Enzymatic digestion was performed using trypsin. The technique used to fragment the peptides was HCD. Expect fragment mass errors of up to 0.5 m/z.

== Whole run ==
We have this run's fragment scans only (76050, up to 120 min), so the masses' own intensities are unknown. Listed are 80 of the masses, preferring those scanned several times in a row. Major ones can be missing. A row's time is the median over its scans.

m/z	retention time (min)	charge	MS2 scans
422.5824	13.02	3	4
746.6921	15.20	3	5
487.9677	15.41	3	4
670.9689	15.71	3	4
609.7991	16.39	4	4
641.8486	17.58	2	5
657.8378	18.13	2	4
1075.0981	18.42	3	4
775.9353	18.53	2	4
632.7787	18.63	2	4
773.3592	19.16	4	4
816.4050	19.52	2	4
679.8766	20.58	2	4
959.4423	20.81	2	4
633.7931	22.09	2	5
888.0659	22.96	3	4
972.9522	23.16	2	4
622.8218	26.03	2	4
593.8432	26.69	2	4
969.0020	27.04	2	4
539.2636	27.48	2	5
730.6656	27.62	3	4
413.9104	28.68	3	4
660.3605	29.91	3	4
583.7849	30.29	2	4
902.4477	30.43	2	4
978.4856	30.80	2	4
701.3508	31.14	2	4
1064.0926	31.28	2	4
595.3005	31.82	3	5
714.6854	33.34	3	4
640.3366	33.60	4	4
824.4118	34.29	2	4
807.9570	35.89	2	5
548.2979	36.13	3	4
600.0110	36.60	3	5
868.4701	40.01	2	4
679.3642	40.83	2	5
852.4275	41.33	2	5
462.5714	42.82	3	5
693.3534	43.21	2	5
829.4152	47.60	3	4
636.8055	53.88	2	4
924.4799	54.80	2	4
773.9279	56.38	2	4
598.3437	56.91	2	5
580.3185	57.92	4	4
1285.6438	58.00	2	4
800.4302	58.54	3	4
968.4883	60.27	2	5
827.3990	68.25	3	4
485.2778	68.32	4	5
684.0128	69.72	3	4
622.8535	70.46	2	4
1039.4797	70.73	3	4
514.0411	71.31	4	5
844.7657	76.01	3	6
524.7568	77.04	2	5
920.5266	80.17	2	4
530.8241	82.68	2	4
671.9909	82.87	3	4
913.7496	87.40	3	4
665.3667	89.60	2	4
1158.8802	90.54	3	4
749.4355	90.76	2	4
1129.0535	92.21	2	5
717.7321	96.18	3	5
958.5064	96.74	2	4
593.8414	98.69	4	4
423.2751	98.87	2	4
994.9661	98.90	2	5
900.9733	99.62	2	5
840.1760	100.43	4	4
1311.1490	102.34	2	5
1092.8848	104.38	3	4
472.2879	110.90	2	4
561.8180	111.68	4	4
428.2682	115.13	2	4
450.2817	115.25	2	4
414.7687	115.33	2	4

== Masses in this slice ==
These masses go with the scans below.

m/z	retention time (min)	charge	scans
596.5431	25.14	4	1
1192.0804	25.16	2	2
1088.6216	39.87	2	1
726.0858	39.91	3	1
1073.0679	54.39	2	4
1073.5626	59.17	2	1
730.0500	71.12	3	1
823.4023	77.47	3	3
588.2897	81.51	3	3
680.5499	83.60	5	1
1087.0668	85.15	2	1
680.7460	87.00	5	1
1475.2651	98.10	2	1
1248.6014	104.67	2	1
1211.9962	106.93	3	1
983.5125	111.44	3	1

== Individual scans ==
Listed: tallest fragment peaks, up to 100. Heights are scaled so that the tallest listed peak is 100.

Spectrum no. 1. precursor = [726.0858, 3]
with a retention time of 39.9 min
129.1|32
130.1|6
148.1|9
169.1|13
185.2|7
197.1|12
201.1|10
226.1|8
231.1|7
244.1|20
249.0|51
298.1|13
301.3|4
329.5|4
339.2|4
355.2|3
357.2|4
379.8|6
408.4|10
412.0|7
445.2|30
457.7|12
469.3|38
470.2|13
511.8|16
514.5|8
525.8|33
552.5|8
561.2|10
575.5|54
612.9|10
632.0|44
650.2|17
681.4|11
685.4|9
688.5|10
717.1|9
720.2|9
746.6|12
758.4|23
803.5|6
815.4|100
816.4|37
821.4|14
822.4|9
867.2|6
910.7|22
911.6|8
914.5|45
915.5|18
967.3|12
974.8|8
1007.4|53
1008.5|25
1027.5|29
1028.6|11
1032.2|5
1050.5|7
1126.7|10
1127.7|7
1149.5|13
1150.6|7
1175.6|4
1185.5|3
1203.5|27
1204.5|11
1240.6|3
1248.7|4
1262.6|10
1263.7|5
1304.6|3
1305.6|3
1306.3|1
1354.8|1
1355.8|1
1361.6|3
Match: LDKSQIHDIVLVGGSTRIPK
Reliability: confident, 99%
Runners-up: none in contention
Fragment assignments: 244.1 = y2+ | 758.4 = y7+ | 379.8 = y7++ | 815.4 = y8+ | 408.4 = y8++ | 914.5 = y9+ | 457.7 = y9++ | 1027.5 = y10+ | 514.5 = y10++ | 1126.7 = y11+ | 1354.8 = y13+ | 746.6 = y14++ | 867.2 = y16++ | 974.8 = y18++ | 650.2 = y18+++ | 1032.2 = y19++ | 688.5 = y19+++ | 685.4 = b6+ | 412.0 = b7++ | 469.3 = b8++ | 1050.5 = b9+ | 525.8 = b9++ | 1149.5 = b10+ | 575.5 = b10++ | 1262.6 = b11+ | 632.0 = b11++ | 1361.6 = b12+ | 681.4 = b12++ | 967.3 = b18++ | 129.1 = y1-H2O+ | 226.1 = y2-H2O+ | 201.1 = a2+ | 910.7 = y17++ or b17++ | 720.2 = parent-H2O+++ | 816.4 = y8+ isotope | 915.5 = y9+ isotope | 1028.6 = y10+ isotope | 1127.7 = y11+ isotope | 1150.6 = b10+ isotope | 1263.7 = b11+ isotope

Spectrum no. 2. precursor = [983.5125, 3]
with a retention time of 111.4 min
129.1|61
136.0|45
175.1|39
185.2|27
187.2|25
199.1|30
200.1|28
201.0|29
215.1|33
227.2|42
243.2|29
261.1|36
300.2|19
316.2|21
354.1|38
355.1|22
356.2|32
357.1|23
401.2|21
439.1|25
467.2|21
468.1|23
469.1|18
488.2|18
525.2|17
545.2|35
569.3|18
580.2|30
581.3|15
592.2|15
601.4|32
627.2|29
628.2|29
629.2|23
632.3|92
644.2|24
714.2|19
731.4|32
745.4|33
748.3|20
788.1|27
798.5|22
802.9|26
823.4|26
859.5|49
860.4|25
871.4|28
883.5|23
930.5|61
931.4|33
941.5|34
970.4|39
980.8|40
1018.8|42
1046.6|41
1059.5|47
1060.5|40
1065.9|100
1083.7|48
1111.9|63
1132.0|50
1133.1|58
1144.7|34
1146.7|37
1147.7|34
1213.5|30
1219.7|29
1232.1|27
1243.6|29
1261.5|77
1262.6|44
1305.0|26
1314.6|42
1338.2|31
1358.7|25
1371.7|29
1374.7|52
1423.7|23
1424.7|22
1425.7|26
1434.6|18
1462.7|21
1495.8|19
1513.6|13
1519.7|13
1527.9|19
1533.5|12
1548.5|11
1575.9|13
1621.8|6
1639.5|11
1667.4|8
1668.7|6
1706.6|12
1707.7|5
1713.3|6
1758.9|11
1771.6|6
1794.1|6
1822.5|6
Match: SGLAEGEKVVSSGLFLIDSEANISGALER
Reliability: confident, 99%
Runners-up: none in contention
Fragment assignments: 175.1 = y1+ | 488.2 = y4+ | 545.2 = y5+ | 632.3 = y6+ | 745.4 = y7+ | 859.5 = y8+ | 930.5 = y9+ | 1059.5 = y10+ | 1146.7 = y11+ | 1261.5 = y12+ | 1374.7 = y13+ | 644.2 = b7+ | 871.4 = b9+ | 970.4 = b10+ | 601.4 = b13++ | 1314.6 = b14+ | 731.4 = b15++ | 788.1 = b16++ | 1243.6 = y12-H2O+ | 860.4 = y8+ isotope | 931.4 = y9+ isotope | 1060.5 = y10+ isotope | 1262.6 = y12+ isotope

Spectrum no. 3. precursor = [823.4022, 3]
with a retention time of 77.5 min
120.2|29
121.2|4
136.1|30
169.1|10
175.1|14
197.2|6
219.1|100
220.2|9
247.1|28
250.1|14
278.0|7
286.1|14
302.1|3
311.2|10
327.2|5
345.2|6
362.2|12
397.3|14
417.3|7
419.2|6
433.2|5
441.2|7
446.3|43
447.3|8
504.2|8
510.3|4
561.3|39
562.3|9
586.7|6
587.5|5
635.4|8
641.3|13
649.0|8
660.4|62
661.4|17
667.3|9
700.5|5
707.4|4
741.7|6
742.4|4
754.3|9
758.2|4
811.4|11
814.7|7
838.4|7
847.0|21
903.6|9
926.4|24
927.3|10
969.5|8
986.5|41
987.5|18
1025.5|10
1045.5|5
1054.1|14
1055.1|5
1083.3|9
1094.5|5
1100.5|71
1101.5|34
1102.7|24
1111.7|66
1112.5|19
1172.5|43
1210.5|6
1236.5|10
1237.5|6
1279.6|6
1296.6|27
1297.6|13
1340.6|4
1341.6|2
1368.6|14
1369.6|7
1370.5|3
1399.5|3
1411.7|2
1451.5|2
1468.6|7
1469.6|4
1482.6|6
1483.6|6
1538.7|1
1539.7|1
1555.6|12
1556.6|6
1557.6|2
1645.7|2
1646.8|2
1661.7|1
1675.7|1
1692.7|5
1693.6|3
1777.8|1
Match: FVDGLMIHSGDPVNYYVDTAVR
Reliability: confident, 99%
Runners-up: none in contention
Fragment assignments: 175.1 = y1+ | 345.2 = y3+ | 446.3 = y4+ | 561.3 = y5+ | 660.4 = y6+ | 986.5 = y8+ | 1100.5 = y9+ | 1296.6 = y11+ | 649.0 = y11++ | 1411.7 = y12+ | 1468.6 = y13+ | 1555.6 = y14+ | 1692.7 = y15+ | 847.0 = y15++ | 903.6 = y16++ | 1025.5 = y18++ | 1054.1 = y19++ | 1111.7 = y20++ | 247.1 = b2+ | 362.2 = b3+ | 419.2 = b4+ | 1172.5 = b11+ | 586.7 = b11++ | 635.4 = b12++ | 1368.6 = b13+ | 1482.6 = b14+ | 1645.7 = b15+ | 327.2 = y3-H2O+ | 219.1 = a2+ | 504.2 = a5+ | 136.1 = imm(Y) | 447.3 = y4+ isotope | 562.3 = y5+ isotope | 661.4 = y6+ isotope | 987.5 = y8+ isotope | 1101.5 = y9+ isotope | 1297.6 = y11+ isotope | 1369.6 = b13+ isotope | 1469.6 = y13+ isotope | 1483.6 = b14+ isotope | 1556.6 = y14+ isotope | 1646.8 = b15+ isotope | 1693.6 = y15+ isotope

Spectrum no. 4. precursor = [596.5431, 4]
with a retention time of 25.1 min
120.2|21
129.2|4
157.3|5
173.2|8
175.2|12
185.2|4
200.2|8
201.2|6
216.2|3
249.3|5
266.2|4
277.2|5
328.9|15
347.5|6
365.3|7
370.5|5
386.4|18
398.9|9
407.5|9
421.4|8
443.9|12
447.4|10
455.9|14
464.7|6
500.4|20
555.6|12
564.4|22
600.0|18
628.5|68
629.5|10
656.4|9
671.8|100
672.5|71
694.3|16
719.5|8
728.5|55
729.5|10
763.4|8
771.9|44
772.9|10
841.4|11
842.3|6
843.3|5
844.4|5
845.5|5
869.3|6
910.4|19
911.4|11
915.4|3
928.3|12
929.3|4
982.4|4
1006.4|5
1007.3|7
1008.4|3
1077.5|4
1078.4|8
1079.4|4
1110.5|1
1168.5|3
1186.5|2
Match: NLHQSNFSLSGAQIDDNNPRR
Reliability: confident, 99%
Runners-up: none in contention
Fragment assignments: 175.2 = y1+ | 656.4 = y5+ | 328.9 = y5++ | 386.4 = y6++ | 443.9 = y7++ | 500.4 = y8++ | 600.0 = y10++ | 628.5 = y11++ | 671.8 = y12++ | 728.5 = y13++ | 771.9 = y14++ | 1078.4 = y19++ | 365.3 = b3+ | 694.3 = b6+ | 841.4 = b7+ | 421.4 = b7++ | 928.3 = b8+ | 464.7 = b8++ | 869.3 = y7-NH3+ | 982.4 = y8-NH3+ | 910.4 = b8-H2O+ | 200.2 = a2+ | 719.5 = y19+++ or y13-H2O++ | 120.2 = imm(F) | 842.3 = b7+ isotope | 911.4 = b8-H2O+ isotope | 929.3 = b8+ isotope

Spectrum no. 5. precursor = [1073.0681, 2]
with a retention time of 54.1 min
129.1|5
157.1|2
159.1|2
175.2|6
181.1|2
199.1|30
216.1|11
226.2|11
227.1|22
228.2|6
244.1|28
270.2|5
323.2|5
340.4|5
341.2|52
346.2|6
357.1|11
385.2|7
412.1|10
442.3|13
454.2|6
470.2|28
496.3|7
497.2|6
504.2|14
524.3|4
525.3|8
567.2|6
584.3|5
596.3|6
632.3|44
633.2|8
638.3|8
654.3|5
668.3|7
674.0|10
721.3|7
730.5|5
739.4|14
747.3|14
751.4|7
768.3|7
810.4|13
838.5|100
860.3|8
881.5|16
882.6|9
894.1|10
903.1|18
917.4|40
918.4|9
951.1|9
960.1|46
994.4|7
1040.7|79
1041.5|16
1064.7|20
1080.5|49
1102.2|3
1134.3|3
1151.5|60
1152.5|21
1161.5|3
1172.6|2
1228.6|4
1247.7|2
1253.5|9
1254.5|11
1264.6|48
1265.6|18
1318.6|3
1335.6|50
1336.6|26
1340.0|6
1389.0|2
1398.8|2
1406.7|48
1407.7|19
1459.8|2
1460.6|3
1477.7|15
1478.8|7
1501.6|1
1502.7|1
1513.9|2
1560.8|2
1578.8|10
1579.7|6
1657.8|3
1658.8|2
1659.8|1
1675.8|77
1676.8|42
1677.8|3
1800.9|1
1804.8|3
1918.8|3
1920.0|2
Match: IINEPTAAALAYGLDKGTGNR
Reliability: confident, 99%
Runners-up: none in contention
Fragment assignments: 175.2 = y1+ | 346.2 = y3+ | 504.2 = y5+ | 632.3 = y6+ | 747.3 = y7+ | 860.3 = y8+ | 917.4 = y9+ | 1080.5 = y10+ | 1151.5 = y11+ | 1264.6 = y12+ | 1335.6 = y13+ | 1406.7 = y14+ | 1477.7 = y15+ | 1578.8 = y16+ | 1675.8 = y17+ | 838.5 = y17++ | 1804.8 = y18+ | 903.1 = y18++ | 1918.8 = y19+ | 960.1 = y19++ | 227.1 = b2+ | 341.2 = b3+ | 470.2 = b4+ | 567.2 = b5+ | 668.3 = b6+ | 739.4 = b7+ | 810.4 = b8+ | 881.5 = b9+ | 994.4 = b10+ | 1228.6 = b12+ | 1398.8 = b14+ | 1513.9 = b15+ | 157.1 = y1-H2O+ | 1318.6 = y13-NH3+ | 1459.8 = y15-H2O+ | 1460.6 = y15-NH3+ | 1560.8 = y16-H2O+ | 1657.8 = y17-H2O+ | 894.1 = y18-H2O++ | 951.1 = y19-H2O++ | 323.2 = b3-H2O+ | 721.3 = b7-H2O+ | 199.1 = a2+ | 442.3 = a4+ | 633.2 = y6+ isotope | 882.6 = b9+ isotope | 918.4 = y9+ isotope | 1152.5 = y11+ isotope | 1265.6 = y12+ isotope | 1336.6 = y13+ isotope | 1407.7 = y14+ isotope | 1478.8 = y15+ isotope | 1579.7 = y16+ isotope | 1676.8 = y17+ isotope | 1920.0 = y19+ isotope

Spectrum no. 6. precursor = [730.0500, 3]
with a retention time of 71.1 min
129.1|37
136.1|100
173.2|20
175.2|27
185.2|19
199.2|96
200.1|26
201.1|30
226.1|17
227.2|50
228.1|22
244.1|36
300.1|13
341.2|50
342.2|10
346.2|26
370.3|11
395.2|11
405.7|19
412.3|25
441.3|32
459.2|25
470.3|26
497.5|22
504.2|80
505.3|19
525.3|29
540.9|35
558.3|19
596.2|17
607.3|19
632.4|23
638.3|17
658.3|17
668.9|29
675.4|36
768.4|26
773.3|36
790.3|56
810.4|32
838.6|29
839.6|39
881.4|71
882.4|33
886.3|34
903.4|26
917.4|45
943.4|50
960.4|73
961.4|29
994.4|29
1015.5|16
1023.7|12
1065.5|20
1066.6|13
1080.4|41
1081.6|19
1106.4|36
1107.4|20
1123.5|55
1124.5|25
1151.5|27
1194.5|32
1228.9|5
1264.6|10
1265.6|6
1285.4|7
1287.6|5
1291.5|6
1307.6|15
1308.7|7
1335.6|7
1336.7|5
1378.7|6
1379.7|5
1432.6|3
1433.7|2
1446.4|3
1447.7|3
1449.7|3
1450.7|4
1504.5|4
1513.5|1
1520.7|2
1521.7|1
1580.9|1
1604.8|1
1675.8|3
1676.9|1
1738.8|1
Against scan 5, the neutral mass is about 43.01 Da heavier. Recurring here: scan 5's b3+, b4+, b8+, b9+, b10+, y1+, y3+ and y5+. Shifted by that mass: scan 5's y6+ to 675.4, y7+ to 790.3, y8+ to 903.4, y9+ to 960.4, y10+ to 1123.5.
Match: IINEPTAAALAYGLDK[+43.0058]GTGNR
Reliability: probable, 90%
Runners-up: none in contention
Fragment assignments: 175.2 = y1+ | 346.2 = y3+ | 504.2 = y5+ | 675.4 = y6+ | 790.3 = y7+ | 903.4 = y8+ | 960.4 = y9+ | 1123.5 = y10+ | 1194.5 = y11+ | 1307.6 = y12+ | 1378.7 = y13+ | 1449.7 = y14+ | 1520.7 = y15+ | 227.2 = b2+ | 341.2 = b3+ | 470.3 = b4+ | 370.3 = b7++ | 810.4 = b8+ | 405.7 = b8++ | 881.4 = b9+ | 441.3 = b9++ | 994.4 = b10+ | 1065.5 = b11+ | 658.3 = y6-NH3+ | 773.3 = y7-NH3+ | 943.4 = y9-NH3+ | 1432.6 = y14-NH3+ | 199.2 = a2+ | 136.1 = imm(Y) | 505.3 = y5+ isotope | 882.4 = b9+ isotope | 961.4 = y9+ isotope | 1066.6 = b11+ isotope | 1124.5 = y10+ isotope | 1308.7 = y12+ isotope | 1379.7 = y13+ isotope | 1433.7 = y14-NH3+ isotope | 1521.7 = y15+ isotope

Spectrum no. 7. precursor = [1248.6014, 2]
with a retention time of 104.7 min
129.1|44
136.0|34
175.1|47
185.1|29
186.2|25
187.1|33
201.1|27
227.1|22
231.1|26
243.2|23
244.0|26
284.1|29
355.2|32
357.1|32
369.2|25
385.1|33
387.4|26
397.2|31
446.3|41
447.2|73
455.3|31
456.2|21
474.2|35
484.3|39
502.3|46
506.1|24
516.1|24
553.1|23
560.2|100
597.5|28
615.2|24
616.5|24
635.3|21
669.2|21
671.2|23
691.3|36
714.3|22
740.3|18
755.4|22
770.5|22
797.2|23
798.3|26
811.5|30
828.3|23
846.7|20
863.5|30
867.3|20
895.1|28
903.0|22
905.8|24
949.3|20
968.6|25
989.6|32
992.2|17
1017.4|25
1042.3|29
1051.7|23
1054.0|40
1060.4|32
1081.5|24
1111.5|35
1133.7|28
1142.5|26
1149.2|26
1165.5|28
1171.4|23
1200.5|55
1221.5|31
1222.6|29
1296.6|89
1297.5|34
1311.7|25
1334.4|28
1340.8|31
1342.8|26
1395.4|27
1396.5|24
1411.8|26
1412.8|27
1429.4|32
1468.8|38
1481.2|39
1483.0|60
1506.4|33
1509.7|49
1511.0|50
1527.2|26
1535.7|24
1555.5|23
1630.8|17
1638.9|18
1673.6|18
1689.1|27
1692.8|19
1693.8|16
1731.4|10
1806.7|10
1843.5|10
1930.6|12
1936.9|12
Relative to scan 3, this peptide measures about 28.00 Da heavier. The peaks in common include that scan's y1+, y4+, y11+, y13+, y15+, y19++ and y20++. Moved by the same mass: that scan's b4+ to 447.2, b11+ to 1200.5.
Match: [+27.9949]-FVDGLMIHSGDPVNYYVDTAVR
Reliability: probable, 85%
Runners-up: something else - unlikely, 15%
Fragment assignments: 175.1 = y1+ | 446.3 = y4+ | 1296.6 = y11+ | 1468.8 = y13+ | 1692.8 = y15+ | 1936.9 = y17+ | 1054.0 = y19++ | 1111.5 = y20++ | 447.2 = b4+ | 560.2 = b5+ | 691.3 = b6+ | 1200.5 = b11+ | 136.0 = imm(Y) | 1693.8 = y15+ isotope

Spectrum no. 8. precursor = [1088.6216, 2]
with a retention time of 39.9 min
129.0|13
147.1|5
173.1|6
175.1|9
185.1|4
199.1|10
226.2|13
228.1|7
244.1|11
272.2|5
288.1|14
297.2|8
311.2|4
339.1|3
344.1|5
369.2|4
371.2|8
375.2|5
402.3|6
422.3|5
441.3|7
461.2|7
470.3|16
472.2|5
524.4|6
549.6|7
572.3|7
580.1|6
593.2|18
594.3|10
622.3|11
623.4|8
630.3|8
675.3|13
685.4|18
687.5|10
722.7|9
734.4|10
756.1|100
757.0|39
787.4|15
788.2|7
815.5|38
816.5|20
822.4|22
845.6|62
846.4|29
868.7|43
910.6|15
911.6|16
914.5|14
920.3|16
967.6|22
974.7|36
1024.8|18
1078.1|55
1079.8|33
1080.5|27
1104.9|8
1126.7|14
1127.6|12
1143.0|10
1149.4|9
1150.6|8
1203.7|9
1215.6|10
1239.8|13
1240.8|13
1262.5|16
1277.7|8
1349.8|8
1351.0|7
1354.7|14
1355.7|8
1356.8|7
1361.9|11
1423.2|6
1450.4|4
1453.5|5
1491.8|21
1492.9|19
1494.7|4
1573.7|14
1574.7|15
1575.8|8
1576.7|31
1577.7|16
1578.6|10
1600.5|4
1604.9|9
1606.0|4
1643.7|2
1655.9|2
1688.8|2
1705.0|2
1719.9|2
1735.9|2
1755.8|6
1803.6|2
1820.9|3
The same neutral mass as scan 1, at another charge and at about the same time. Recurring here: that scan's b6+, b12+, y2+, y8+, y9+, y11+, y13+ and y18++.
Match: LDKSQIHDIVLVGGSTRIPK
Reliability: confident, 99%
Runners-up: none in contention
Fragment assignments: 147.1 = y1+ | 244.1 = y2+ | 815.5 = y8+ | 914.5 = y9+ | 1126.7 = y11+ | 1239.8 = y12+ | 1354.7 = y13+ | 1491.8 = y14+ | 1604.9 = y15+ | 974.7 = y18++ | 572.3 = b5+ | 685.4 = b6+ | 822.4 = b7+ | 1361.9 = b12+ | 129.0 = y1-H2O+ | 226.2 = y2-H2O+ | 339.1 = b3-H2O+ | 920.3 = b8-NH3+ | 910.6 = y17++ or b17++ | 1079.8 = parent-H2O++ | 816.5 = y8+ isotope | 1127.6 = y11+ isotope | 1355.7 = y13+ isotope | 1492.9 = y14+ isotope | 1606.0 = y15+ isotope

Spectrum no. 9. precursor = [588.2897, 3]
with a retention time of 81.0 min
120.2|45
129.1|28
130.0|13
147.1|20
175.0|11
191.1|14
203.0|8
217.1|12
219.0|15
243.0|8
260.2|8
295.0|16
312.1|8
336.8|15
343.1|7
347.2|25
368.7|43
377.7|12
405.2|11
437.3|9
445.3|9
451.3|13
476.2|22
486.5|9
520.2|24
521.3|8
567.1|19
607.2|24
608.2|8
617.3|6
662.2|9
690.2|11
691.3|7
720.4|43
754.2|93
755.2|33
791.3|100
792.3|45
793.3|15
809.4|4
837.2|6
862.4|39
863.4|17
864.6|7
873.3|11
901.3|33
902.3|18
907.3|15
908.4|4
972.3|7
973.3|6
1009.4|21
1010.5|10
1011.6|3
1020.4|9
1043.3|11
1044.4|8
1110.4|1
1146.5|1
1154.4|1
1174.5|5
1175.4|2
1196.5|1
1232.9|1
Match: RESFSM[+15.9949]FAAMLESLK
Reliability: confident, 99%
Runners-up: none in contention
Fragment assignments: 147.1 = y1+ | 260.2 = y2+ | 347.2 = y3+ | 476.2 = y4+ | 720.4 = y6+ | 791.3 = y7+ | 862.4 = y8+ | 1009.4 = y9+ | 520.2 = b4+ | 607.2 = b5+ | 754.2 = b6+ | 377.7 = b6++ | 901.3 = b7+ | 451.3 = b7++ | 972.3 = b8+ | 486.5 = b8++ | 1043.3 = b9+ | 1174.5 = b10+ | 243.0 = y2-NH3+ | 129.1 = a1+ or y1-H2O+ | 295.0 = y5++ or b5-H2O++ | 120.2 = imm(F) | 521.3 = b4+ isotope | 608.2 = b5+ isotope | 755.2 = b6+ isotope | 792.3 = y7+ isotope | 863.4 = y8+ isotope | 902.3 = b7+ isotope | 1010.5 = y9+ isotope | 1044.4 = b9+ isotope | 1175.4 = b10+ isotope

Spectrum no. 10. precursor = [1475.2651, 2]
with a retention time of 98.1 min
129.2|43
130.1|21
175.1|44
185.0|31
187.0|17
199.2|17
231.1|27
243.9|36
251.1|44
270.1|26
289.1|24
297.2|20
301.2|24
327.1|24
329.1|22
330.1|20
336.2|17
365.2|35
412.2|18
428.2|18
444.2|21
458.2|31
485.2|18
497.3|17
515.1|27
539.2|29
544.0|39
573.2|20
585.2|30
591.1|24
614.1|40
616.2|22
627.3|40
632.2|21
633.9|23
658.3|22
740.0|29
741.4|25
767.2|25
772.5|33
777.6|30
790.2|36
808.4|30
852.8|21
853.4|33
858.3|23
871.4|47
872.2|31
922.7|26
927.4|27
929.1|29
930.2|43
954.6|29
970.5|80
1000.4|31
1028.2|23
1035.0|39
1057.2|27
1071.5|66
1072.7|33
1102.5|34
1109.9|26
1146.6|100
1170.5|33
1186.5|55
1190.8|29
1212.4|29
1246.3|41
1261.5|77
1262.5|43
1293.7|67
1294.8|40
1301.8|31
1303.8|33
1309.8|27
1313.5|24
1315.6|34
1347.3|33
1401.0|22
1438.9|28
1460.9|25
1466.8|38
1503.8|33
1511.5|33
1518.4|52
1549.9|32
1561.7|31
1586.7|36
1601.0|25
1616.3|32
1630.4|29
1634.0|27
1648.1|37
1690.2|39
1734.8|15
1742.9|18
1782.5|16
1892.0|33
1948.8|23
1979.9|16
Match: SGLAEGEKVVSSGLFLIDSEANISGALER via the M+1 peak
Reliability: confident, 99%
Runners-up: none in contention
Fragment assignments: 175.1 = y1+ | 632.2 = y6+ | 1146.6 = y11+ | 1261.5 = y12+ | 1892.0 = y18+ | 1246.3 = y24++ | 329.1 = b4+ | 458.2 = b5+ | 515.1 = b6+ | 772.5 = b8+ | 871.4 = b9+ | 970.5 = b10+ | 1102.5 = b22++ | 497.3 = b6-H2O+ | 853.4 = b9-H2O+ | 301.2 = a4+ | 872.2 = b9+ isotope | 1262.5 = y12+ isotope

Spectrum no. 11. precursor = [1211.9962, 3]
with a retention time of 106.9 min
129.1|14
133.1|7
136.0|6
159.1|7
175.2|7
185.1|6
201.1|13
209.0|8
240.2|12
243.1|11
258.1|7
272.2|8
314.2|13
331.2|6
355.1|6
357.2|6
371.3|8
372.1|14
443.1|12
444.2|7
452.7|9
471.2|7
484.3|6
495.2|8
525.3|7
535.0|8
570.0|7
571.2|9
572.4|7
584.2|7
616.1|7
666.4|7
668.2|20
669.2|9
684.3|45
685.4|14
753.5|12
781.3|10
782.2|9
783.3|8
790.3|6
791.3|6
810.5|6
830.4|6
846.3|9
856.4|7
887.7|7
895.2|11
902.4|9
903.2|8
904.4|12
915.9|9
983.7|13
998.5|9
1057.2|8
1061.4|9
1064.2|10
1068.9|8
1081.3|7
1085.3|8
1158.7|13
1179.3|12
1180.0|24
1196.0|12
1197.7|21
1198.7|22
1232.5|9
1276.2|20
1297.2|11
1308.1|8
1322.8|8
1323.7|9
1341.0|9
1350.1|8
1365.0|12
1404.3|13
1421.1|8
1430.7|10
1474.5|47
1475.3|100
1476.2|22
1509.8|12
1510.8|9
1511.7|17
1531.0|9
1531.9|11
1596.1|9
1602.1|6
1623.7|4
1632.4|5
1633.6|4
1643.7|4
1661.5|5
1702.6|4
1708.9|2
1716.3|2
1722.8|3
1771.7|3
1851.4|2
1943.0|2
Match: SLIEKIPTAKPELFAYPLDWSIVDSILMERR via the M+3 peak
Reliability: confident, 99%
Runners-up: none in contention
Fragment assignments: 175.2 = y1+ | 331.2 = y2+ | 904.4 = y7+ | 452.7 = y7++ | 810.5 = y13++ | 915.9 = y15++ | 1474.5 = y25++ | 1531.0 = y26++ | 201.1 = b2+ | 314.2 = b3+ | 443.1 = b4+ | 571.2 = b5+ | 684.3 = b6+ | 781.3 = b7+ | 1064.2 = b19++ | 666.4 = b6-H2O+ | 1511.7 = b27-H2O++ | 136.0 = imm(Y) | 159.1 = imm(W) | 685.4 = b6+ isotope

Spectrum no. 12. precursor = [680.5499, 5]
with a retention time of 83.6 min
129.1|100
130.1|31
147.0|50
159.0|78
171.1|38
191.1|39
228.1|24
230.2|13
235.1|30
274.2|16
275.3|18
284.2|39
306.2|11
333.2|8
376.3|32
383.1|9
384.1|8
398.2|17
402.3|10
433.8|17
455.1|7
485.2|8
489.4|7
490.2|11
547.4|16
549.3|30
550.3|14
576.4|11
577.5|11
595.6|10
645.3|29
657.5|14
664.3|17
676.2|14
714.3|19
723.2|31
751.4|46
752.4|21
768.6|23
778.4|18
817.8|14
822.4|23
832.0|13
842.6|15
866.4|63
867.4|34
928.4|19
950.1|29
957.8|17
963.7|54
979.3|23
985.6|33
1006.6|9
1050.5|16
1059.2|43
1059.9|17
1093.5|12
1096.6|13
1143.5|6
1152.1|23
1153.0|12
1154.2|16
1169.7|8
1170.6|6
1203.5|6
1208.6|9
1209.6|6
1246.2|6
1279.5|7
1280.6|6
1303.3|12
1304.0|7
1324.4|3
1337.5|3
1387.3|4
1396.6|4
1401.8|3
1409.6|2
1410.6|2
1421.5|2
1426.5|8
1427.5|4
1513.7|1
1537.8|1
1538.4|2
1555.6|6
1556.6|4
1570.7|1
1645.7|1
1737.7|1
Match: LGIVKPWNSTWFANTKEFADNLDSDFKVR
Reliability: confident, 99%
Runners-up: none in contention
Fragment assignments: 274.2 = y2+ | 402.3 = y3+ | 549.3 = y4+ | 275.3 = y4++ | 664.3 = y5+ | 751.4 = y6+ | 376.3 = y6++ | 866.4 = y7+ | 433.8 = y7++ | 490.2 = y8++ | 1093.5 = y9+ | 547.4 = y9++ | 1208.6 = y10+ | 1279.5 = y11+ | 1426.5 = y12+ | 714.3 = y12++ | 1555.6 = y13+ | 778.4 = y13++ | 842.6 = y14++ | 950.1 = y16++ | 985.6 = y17++ | 657.5 = y17+++ | 1059.2 = y18++ | 1152.1 = y19++ | 768.6 = y19+++ | 1246.2 = y21++ | 1303.3 = y22++ | 1396.6 = y23++ | 963.7 = y24+++ | 171.1 = b2+ | 284.2 = b3+ | 383.1 = b4+ | 398.2 = b7++ | 1096.6 = b10+ | 1387.3 = y23-H2O++ | 1401.8 = a12+ | 159.0 = imm(W) | 550.3 = y4+ isotope | 752.4 = y6+ isotope | 867.4 = y7+ isotope | 1209.6 = y10+ isotope | 1280.6 = y11+ isotope | 1427.5 = y12+ isotope | 1556.6 = y13+ isotope

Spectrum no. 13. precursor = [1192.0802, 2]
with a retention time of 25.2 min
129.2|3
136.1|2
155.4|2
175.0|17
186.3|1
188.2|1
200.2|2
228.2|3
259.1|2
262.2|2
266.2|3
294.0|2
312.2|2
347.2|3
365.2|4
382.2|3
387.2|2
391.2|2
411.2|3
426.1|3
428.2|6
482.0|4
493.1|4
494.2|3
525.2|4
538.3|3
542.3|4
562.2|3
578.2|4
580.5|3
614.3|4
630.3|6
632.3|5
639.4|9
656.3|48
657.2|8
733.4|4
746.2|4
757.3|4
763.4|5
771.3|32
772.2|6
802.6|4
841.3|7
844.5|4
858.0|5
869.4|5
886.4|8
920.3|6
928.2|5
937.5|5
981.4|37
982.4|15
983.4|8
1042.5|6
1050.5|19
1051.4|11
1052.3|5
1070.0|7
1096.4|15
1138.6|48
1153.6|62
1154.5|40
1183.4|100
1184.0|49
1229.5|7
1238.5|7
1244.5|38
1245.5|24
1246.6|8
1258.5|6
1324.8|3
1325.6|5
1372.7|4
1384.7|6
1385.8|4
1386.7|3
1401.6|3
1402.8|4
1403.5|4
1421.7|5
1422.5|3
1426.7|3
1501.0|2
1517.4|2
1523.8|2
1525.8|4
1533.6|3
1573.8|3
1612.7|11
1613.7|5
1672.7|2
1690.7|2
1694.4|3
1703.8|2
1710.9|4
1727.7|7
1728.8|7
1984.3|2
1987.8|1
The same neutral mass as scan 4, at another charge and at about the same time. The peaks in common include scan 4's b3+, b7+, y1+ and y5+.
Match: NLHQSNFSLSGAQIDDNNPRR
Reliability: confident, 99%
Runners-up: none in contention
Fragment assignments: 175.0 = y1+ | 428.2 = y3+ | 542.3 = y4+ | 656.3 = y5+ | 771.3 = y6+ | 886.4 = y7+ | 228.2 = b2+ | 365.2 = b3+ | 493.1 = b4+ | 841.3 = b7+ | 1384.7 = b13+ | 1612.7 = b15+ | 1727.7 = b16+ | 411.2 = y3-NH3+ | 525.2 = y4-NH3+ | 639.4 = y5-NH3+ | 869.4 = y7-NH3+ | 981.4 = y8-H2O+ | 1325.6 = y12-NH3+ | 1525.8 = y14-NH3+ | 347.2 = b3-H2O+ | 562.2 = b5-H2O+ | 200.2 = a2+ | 1096.4 = b20-NH3++ or b20-H2O++ | 1183.4 = parent-H2O++ | 1184.0 = parent-NH3++ | 657.2 = y5+ isotope | 772.2 = y6+ isotope | 1385.8 = b13+ isotope | 1613.7 = b15+ isotope | 1728.8 = b16+ isotope

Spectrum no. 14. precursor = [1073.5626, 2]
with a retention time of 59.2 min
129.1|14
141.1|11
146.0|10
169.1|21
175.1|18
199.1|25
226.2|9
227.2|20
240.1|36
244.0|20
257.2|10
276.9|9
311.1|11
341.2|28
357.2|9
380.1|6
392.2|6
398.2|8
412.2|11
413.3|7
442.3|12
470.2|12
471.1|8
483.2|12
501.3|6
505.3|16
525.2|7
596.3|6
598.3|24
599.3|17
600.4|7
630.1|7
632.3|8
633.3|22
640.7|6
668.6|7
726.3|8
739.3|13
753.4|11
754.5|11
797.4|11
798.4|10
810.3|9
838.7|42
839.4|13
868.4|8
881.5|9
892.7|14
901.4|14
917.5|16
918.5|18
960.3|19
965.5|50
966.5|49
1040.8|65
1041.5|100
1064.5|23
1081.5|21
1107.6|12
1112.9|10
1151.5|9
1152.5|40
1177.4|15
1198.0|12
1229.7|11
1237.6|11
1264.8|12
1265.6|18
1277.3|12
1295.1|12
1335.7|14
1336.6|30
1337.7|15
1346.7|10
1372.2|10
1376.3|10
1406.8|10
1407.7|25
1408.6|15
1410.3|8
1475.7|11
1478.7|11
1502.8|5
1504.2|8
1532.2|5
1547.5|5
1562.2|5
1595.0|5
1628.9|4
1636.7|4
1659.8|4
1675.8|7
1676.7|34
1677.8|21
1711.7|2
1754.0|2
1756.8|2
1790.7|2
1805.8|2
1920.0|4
Against scan 5, the neutral mass is about 0.99 Da heavier. Recurring here: scan 5's b2+, b3+, b4+, b7+, b8+, b9+, y1+ and y17++.
Match: IINEPTAAALAYGLDKGTGN[+0.9840]R
Reliability: probable, 95%
Runners-up: none in contention
Fragment assignments: 175.1 = y1+ | 505.3 = y5+ | 633.3 = y6+ | 918.5 = y9+ | 1081.5 = y10+ | 1152.5 = y11+ | 1265.6 = y12+ | 1336.6 = y13+ | 1407.7 = y14+ | 1478.7 = y15+ | 1676.7 = y17+ | 838.7 = y17++ | 1805.8 = y18+ | 1920.0 = y19+ | 227.2 = b2+ | 341.2 = b3+ | 470.2 = b4+ | 739.3 = b7+ | 810.3 = b8+ | 881.5 = b9+ | 901.4 = y9-NH3+ | 1659.8 = y17-NH3+ | 199.1 = a2+ | 442.3 = a4+ | 1337.7 = y13+ isotope | 1408.6 = y14+ isotope | 1677.8 = y17+ isotope

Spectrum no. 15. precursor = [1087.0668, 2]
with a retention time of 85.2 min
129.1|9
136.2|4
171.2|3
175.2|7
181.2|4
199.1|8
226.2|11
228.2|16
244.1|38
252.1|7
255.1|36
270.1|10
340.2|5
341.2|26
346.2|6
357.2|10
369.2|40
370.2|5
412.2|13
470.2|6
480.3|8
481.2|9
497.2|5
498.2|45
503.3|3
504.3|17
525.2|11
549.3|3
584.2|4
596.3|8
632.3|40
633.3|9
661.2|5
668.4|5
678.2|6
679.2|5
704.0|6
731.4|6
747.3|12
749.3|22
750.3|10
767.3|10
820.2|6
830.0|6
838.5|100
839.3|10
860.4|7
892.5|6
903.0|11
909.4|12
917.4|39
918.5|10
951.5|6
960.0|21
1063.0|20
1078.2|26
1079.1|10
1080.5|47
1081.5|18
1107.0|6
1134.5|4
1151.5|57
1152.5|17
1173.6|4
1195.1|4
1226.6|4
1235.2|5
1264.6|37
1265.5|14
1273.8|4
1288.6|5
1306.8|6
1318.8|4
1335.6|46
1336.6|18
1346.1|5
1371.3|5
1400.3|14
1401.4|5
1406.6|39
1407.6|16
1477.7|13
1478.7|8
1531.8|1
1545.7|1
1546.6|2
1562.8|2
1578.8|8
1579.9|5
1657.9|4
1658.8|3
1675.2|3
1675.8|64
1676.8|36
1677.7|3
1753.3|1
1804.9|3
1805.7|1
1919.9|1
Against scan 5, this peptide measures about 28.00 Da heavier. The peaks in common include scan 5's y13+, y14+, y15+, y16+, y17+, y18+, y18++ and y19++. Moved by the same mass: that scan's b2+ to 255.1, b3+ to 369.2, b4+ to 498.2, b7+ to 767.3, b9+ to 909.4.
Match: [+27.9949]-IINEPTAAALAYGLDKGTGNR
Reliability: likely, 80%
Runners-up: something else - unlikely, 20%
Fragment assignments: 175.2 = y1+ | 346.2 = y3+ | 504.3 = y5+ | 632.3 = y6+ | 747.3 = y7+ | 860.4 = y8+ | 917.4 = y9+ | 1080.5 = y10+ | 1151.5 = y11+ | 1264.6 = y12+ | 1335.6 = y13+ | 1406.6 = y14+ | 704.0 = y14++ | 1477.7 = y15+ | 1578.8 = y16+ | 1675.8 = y17+ | 1804.9 = y18+ | 903.0 = y18++ | 960.0 = y19++ | 255.1 = b2+ | 369.2 = b3+ | 498.2 = b4+ | 767.3 = b7+ | 909.4 = b9+ | 1134.5 = y11-NH3+ | 1657.9 = y17-H2O+ | 480.3 = b4-H2O+ | 481.2 = b4-NH3+ | 678.2 = b6-H2O+ | 749.3 = b7-H2O+ | 892.5 = b9-NH3+ | 341.2 = a3+ | 470.2 = a4+ | 838.5 = b8+ or y17++ | 1078.2 = parent-H2O++ | 136.2 = imm(Y) | 370.2 = b3+ isotope | 633.3 = y6+ isotope | 918.5 = y9+ isotope | 1081.5 = y10+ isotope | 1152.5 = y11+ isotope | 1265.5 = y12+ isotope | 1336.6 = y13+ isotope | 1407.6 = y14+ isotope | 1478.7 = y15+ isotope | 1579.9 = y16+ isotope | 1676.8 = y17+ isotope | 1805.7 = y18+ isotope

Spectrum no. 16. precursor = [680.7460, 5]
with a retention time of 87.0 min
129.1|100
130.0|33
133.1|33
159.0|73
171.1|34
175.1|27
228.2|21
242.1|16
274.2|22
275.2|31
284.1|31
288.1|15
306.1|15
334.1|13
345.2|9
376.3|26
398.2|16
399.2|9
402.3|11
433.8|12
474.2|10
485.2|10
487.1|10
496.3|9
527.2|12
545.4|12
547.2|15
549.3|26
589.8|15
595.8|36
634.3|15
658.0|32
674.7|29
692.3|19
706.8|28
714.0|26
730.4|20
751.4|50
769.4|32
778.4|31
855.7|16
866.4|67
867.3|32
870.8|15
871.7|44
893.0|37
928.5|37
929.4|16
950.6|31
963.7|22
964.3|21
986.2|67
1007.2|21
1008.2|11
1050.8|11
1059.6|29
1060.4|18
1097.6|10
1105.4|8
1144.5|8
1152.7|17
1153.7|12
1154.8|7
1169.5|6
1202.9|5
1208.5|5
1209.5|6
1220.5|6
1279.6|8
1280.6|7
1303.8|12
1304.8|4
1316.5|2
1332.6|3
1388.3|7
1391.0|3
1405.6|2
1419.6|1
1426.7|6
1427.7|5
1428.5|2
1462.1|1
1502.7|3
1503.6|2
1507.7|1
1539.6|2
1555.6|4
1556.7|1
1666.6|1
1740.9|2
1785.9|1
Compared with scan 12, this peptide measures about 0.98 Da heavier. Recurring here: that scan's y10+, y11+, y12+, y12++, y13+, y13++, y17+++ and y18++.
Match: LGIVKPWNSTWFAN[+0.9840]TKEFADNLDSDFKVR
Reliability: probable, 90%
Runners-up: none in contention
Fragment assignments: 175.1 = y1+ | 274.2 = y2+ | 402.3 = y3+ | 549.3 = y4+ | 275.2 = y4++ | 751.4 = y6+ | 376.3 = y6++ | 866.4 = y7+ | 433.8 = y7++ | 547.2 = y9++ | 1208.5 = y10+ | 1279.6 = y11+ | 1426.7 = y12+ | 714.0 = y12++ | 1555.6 = y13+ | 778.4 = y13++ | 893.0 = y15++ | 595.8 = y15+++ | 950.6 = y16++ | 634.3 = y16+++ | 986.2 = y17++ | 658.0 = y17+++ | 1059.6 = y18++ | 1152.7 = y19++ | 1202.9 = y20++ | 1303.8 = y22++ | 171.1 = b2+ | 284.1 = b3+ | 398.2 = b7++ | 159.0 = imm(W) | 867.3 = y7+ isotope | 1280.6 = y11+ isotope | 1427.7 = y12+ isotope | 1556.7 = y13+ isotope

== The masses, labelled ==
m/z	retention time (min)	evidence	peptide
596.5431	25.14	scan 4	NLHQSNFSLSGAQIDDNNPRR
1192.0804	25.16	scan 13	NLHQSNFSLSGAQIDDNNPRR
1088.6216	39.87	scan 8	LDKSQIHDIVLVGGSTRIPK
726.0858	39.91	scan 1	LDKSQIHDIVLVGGSTRIPK
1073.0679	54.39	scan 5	IINEPTAAALAYGLDKGTGNR
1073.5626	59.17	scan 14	IINEPTAAALAYGLDKGTGN[+0.9840]R
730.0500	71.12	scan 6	IINEPTAAALAYGLDK[+43.0058]GTGNR
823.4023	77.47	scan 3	FVDGLMIHSGDPVNYYVDTAVR
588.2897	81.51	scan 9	RESFSM[+15.9949]FAAMLESLK
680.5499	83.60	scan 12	LGIVKPWNSTWFANTKEFADNLDSDFKVR
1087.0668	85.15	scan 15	[+27.9949]-IINEPTAAALAYGLDKGTGNR (uncertain)
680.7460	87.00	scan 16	LGIVKPWNSTWFAN[+0.9840]TKEFADNLDSDFKVR
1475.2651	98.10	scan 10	SGLAEGEKVVSSGLFLIDSEANISGALER via the M+1 peak
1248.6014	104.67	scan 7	[+27.9949]-FVDGLMIHSGDPVNYYVDTAVR
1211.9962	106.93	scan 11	SLIEKIPTAKPELFAYPLDWSIVDSILMERR via the M+3 peak
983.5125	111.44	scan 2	SGLAEGEKVVSSGLFLIDSEANISGALER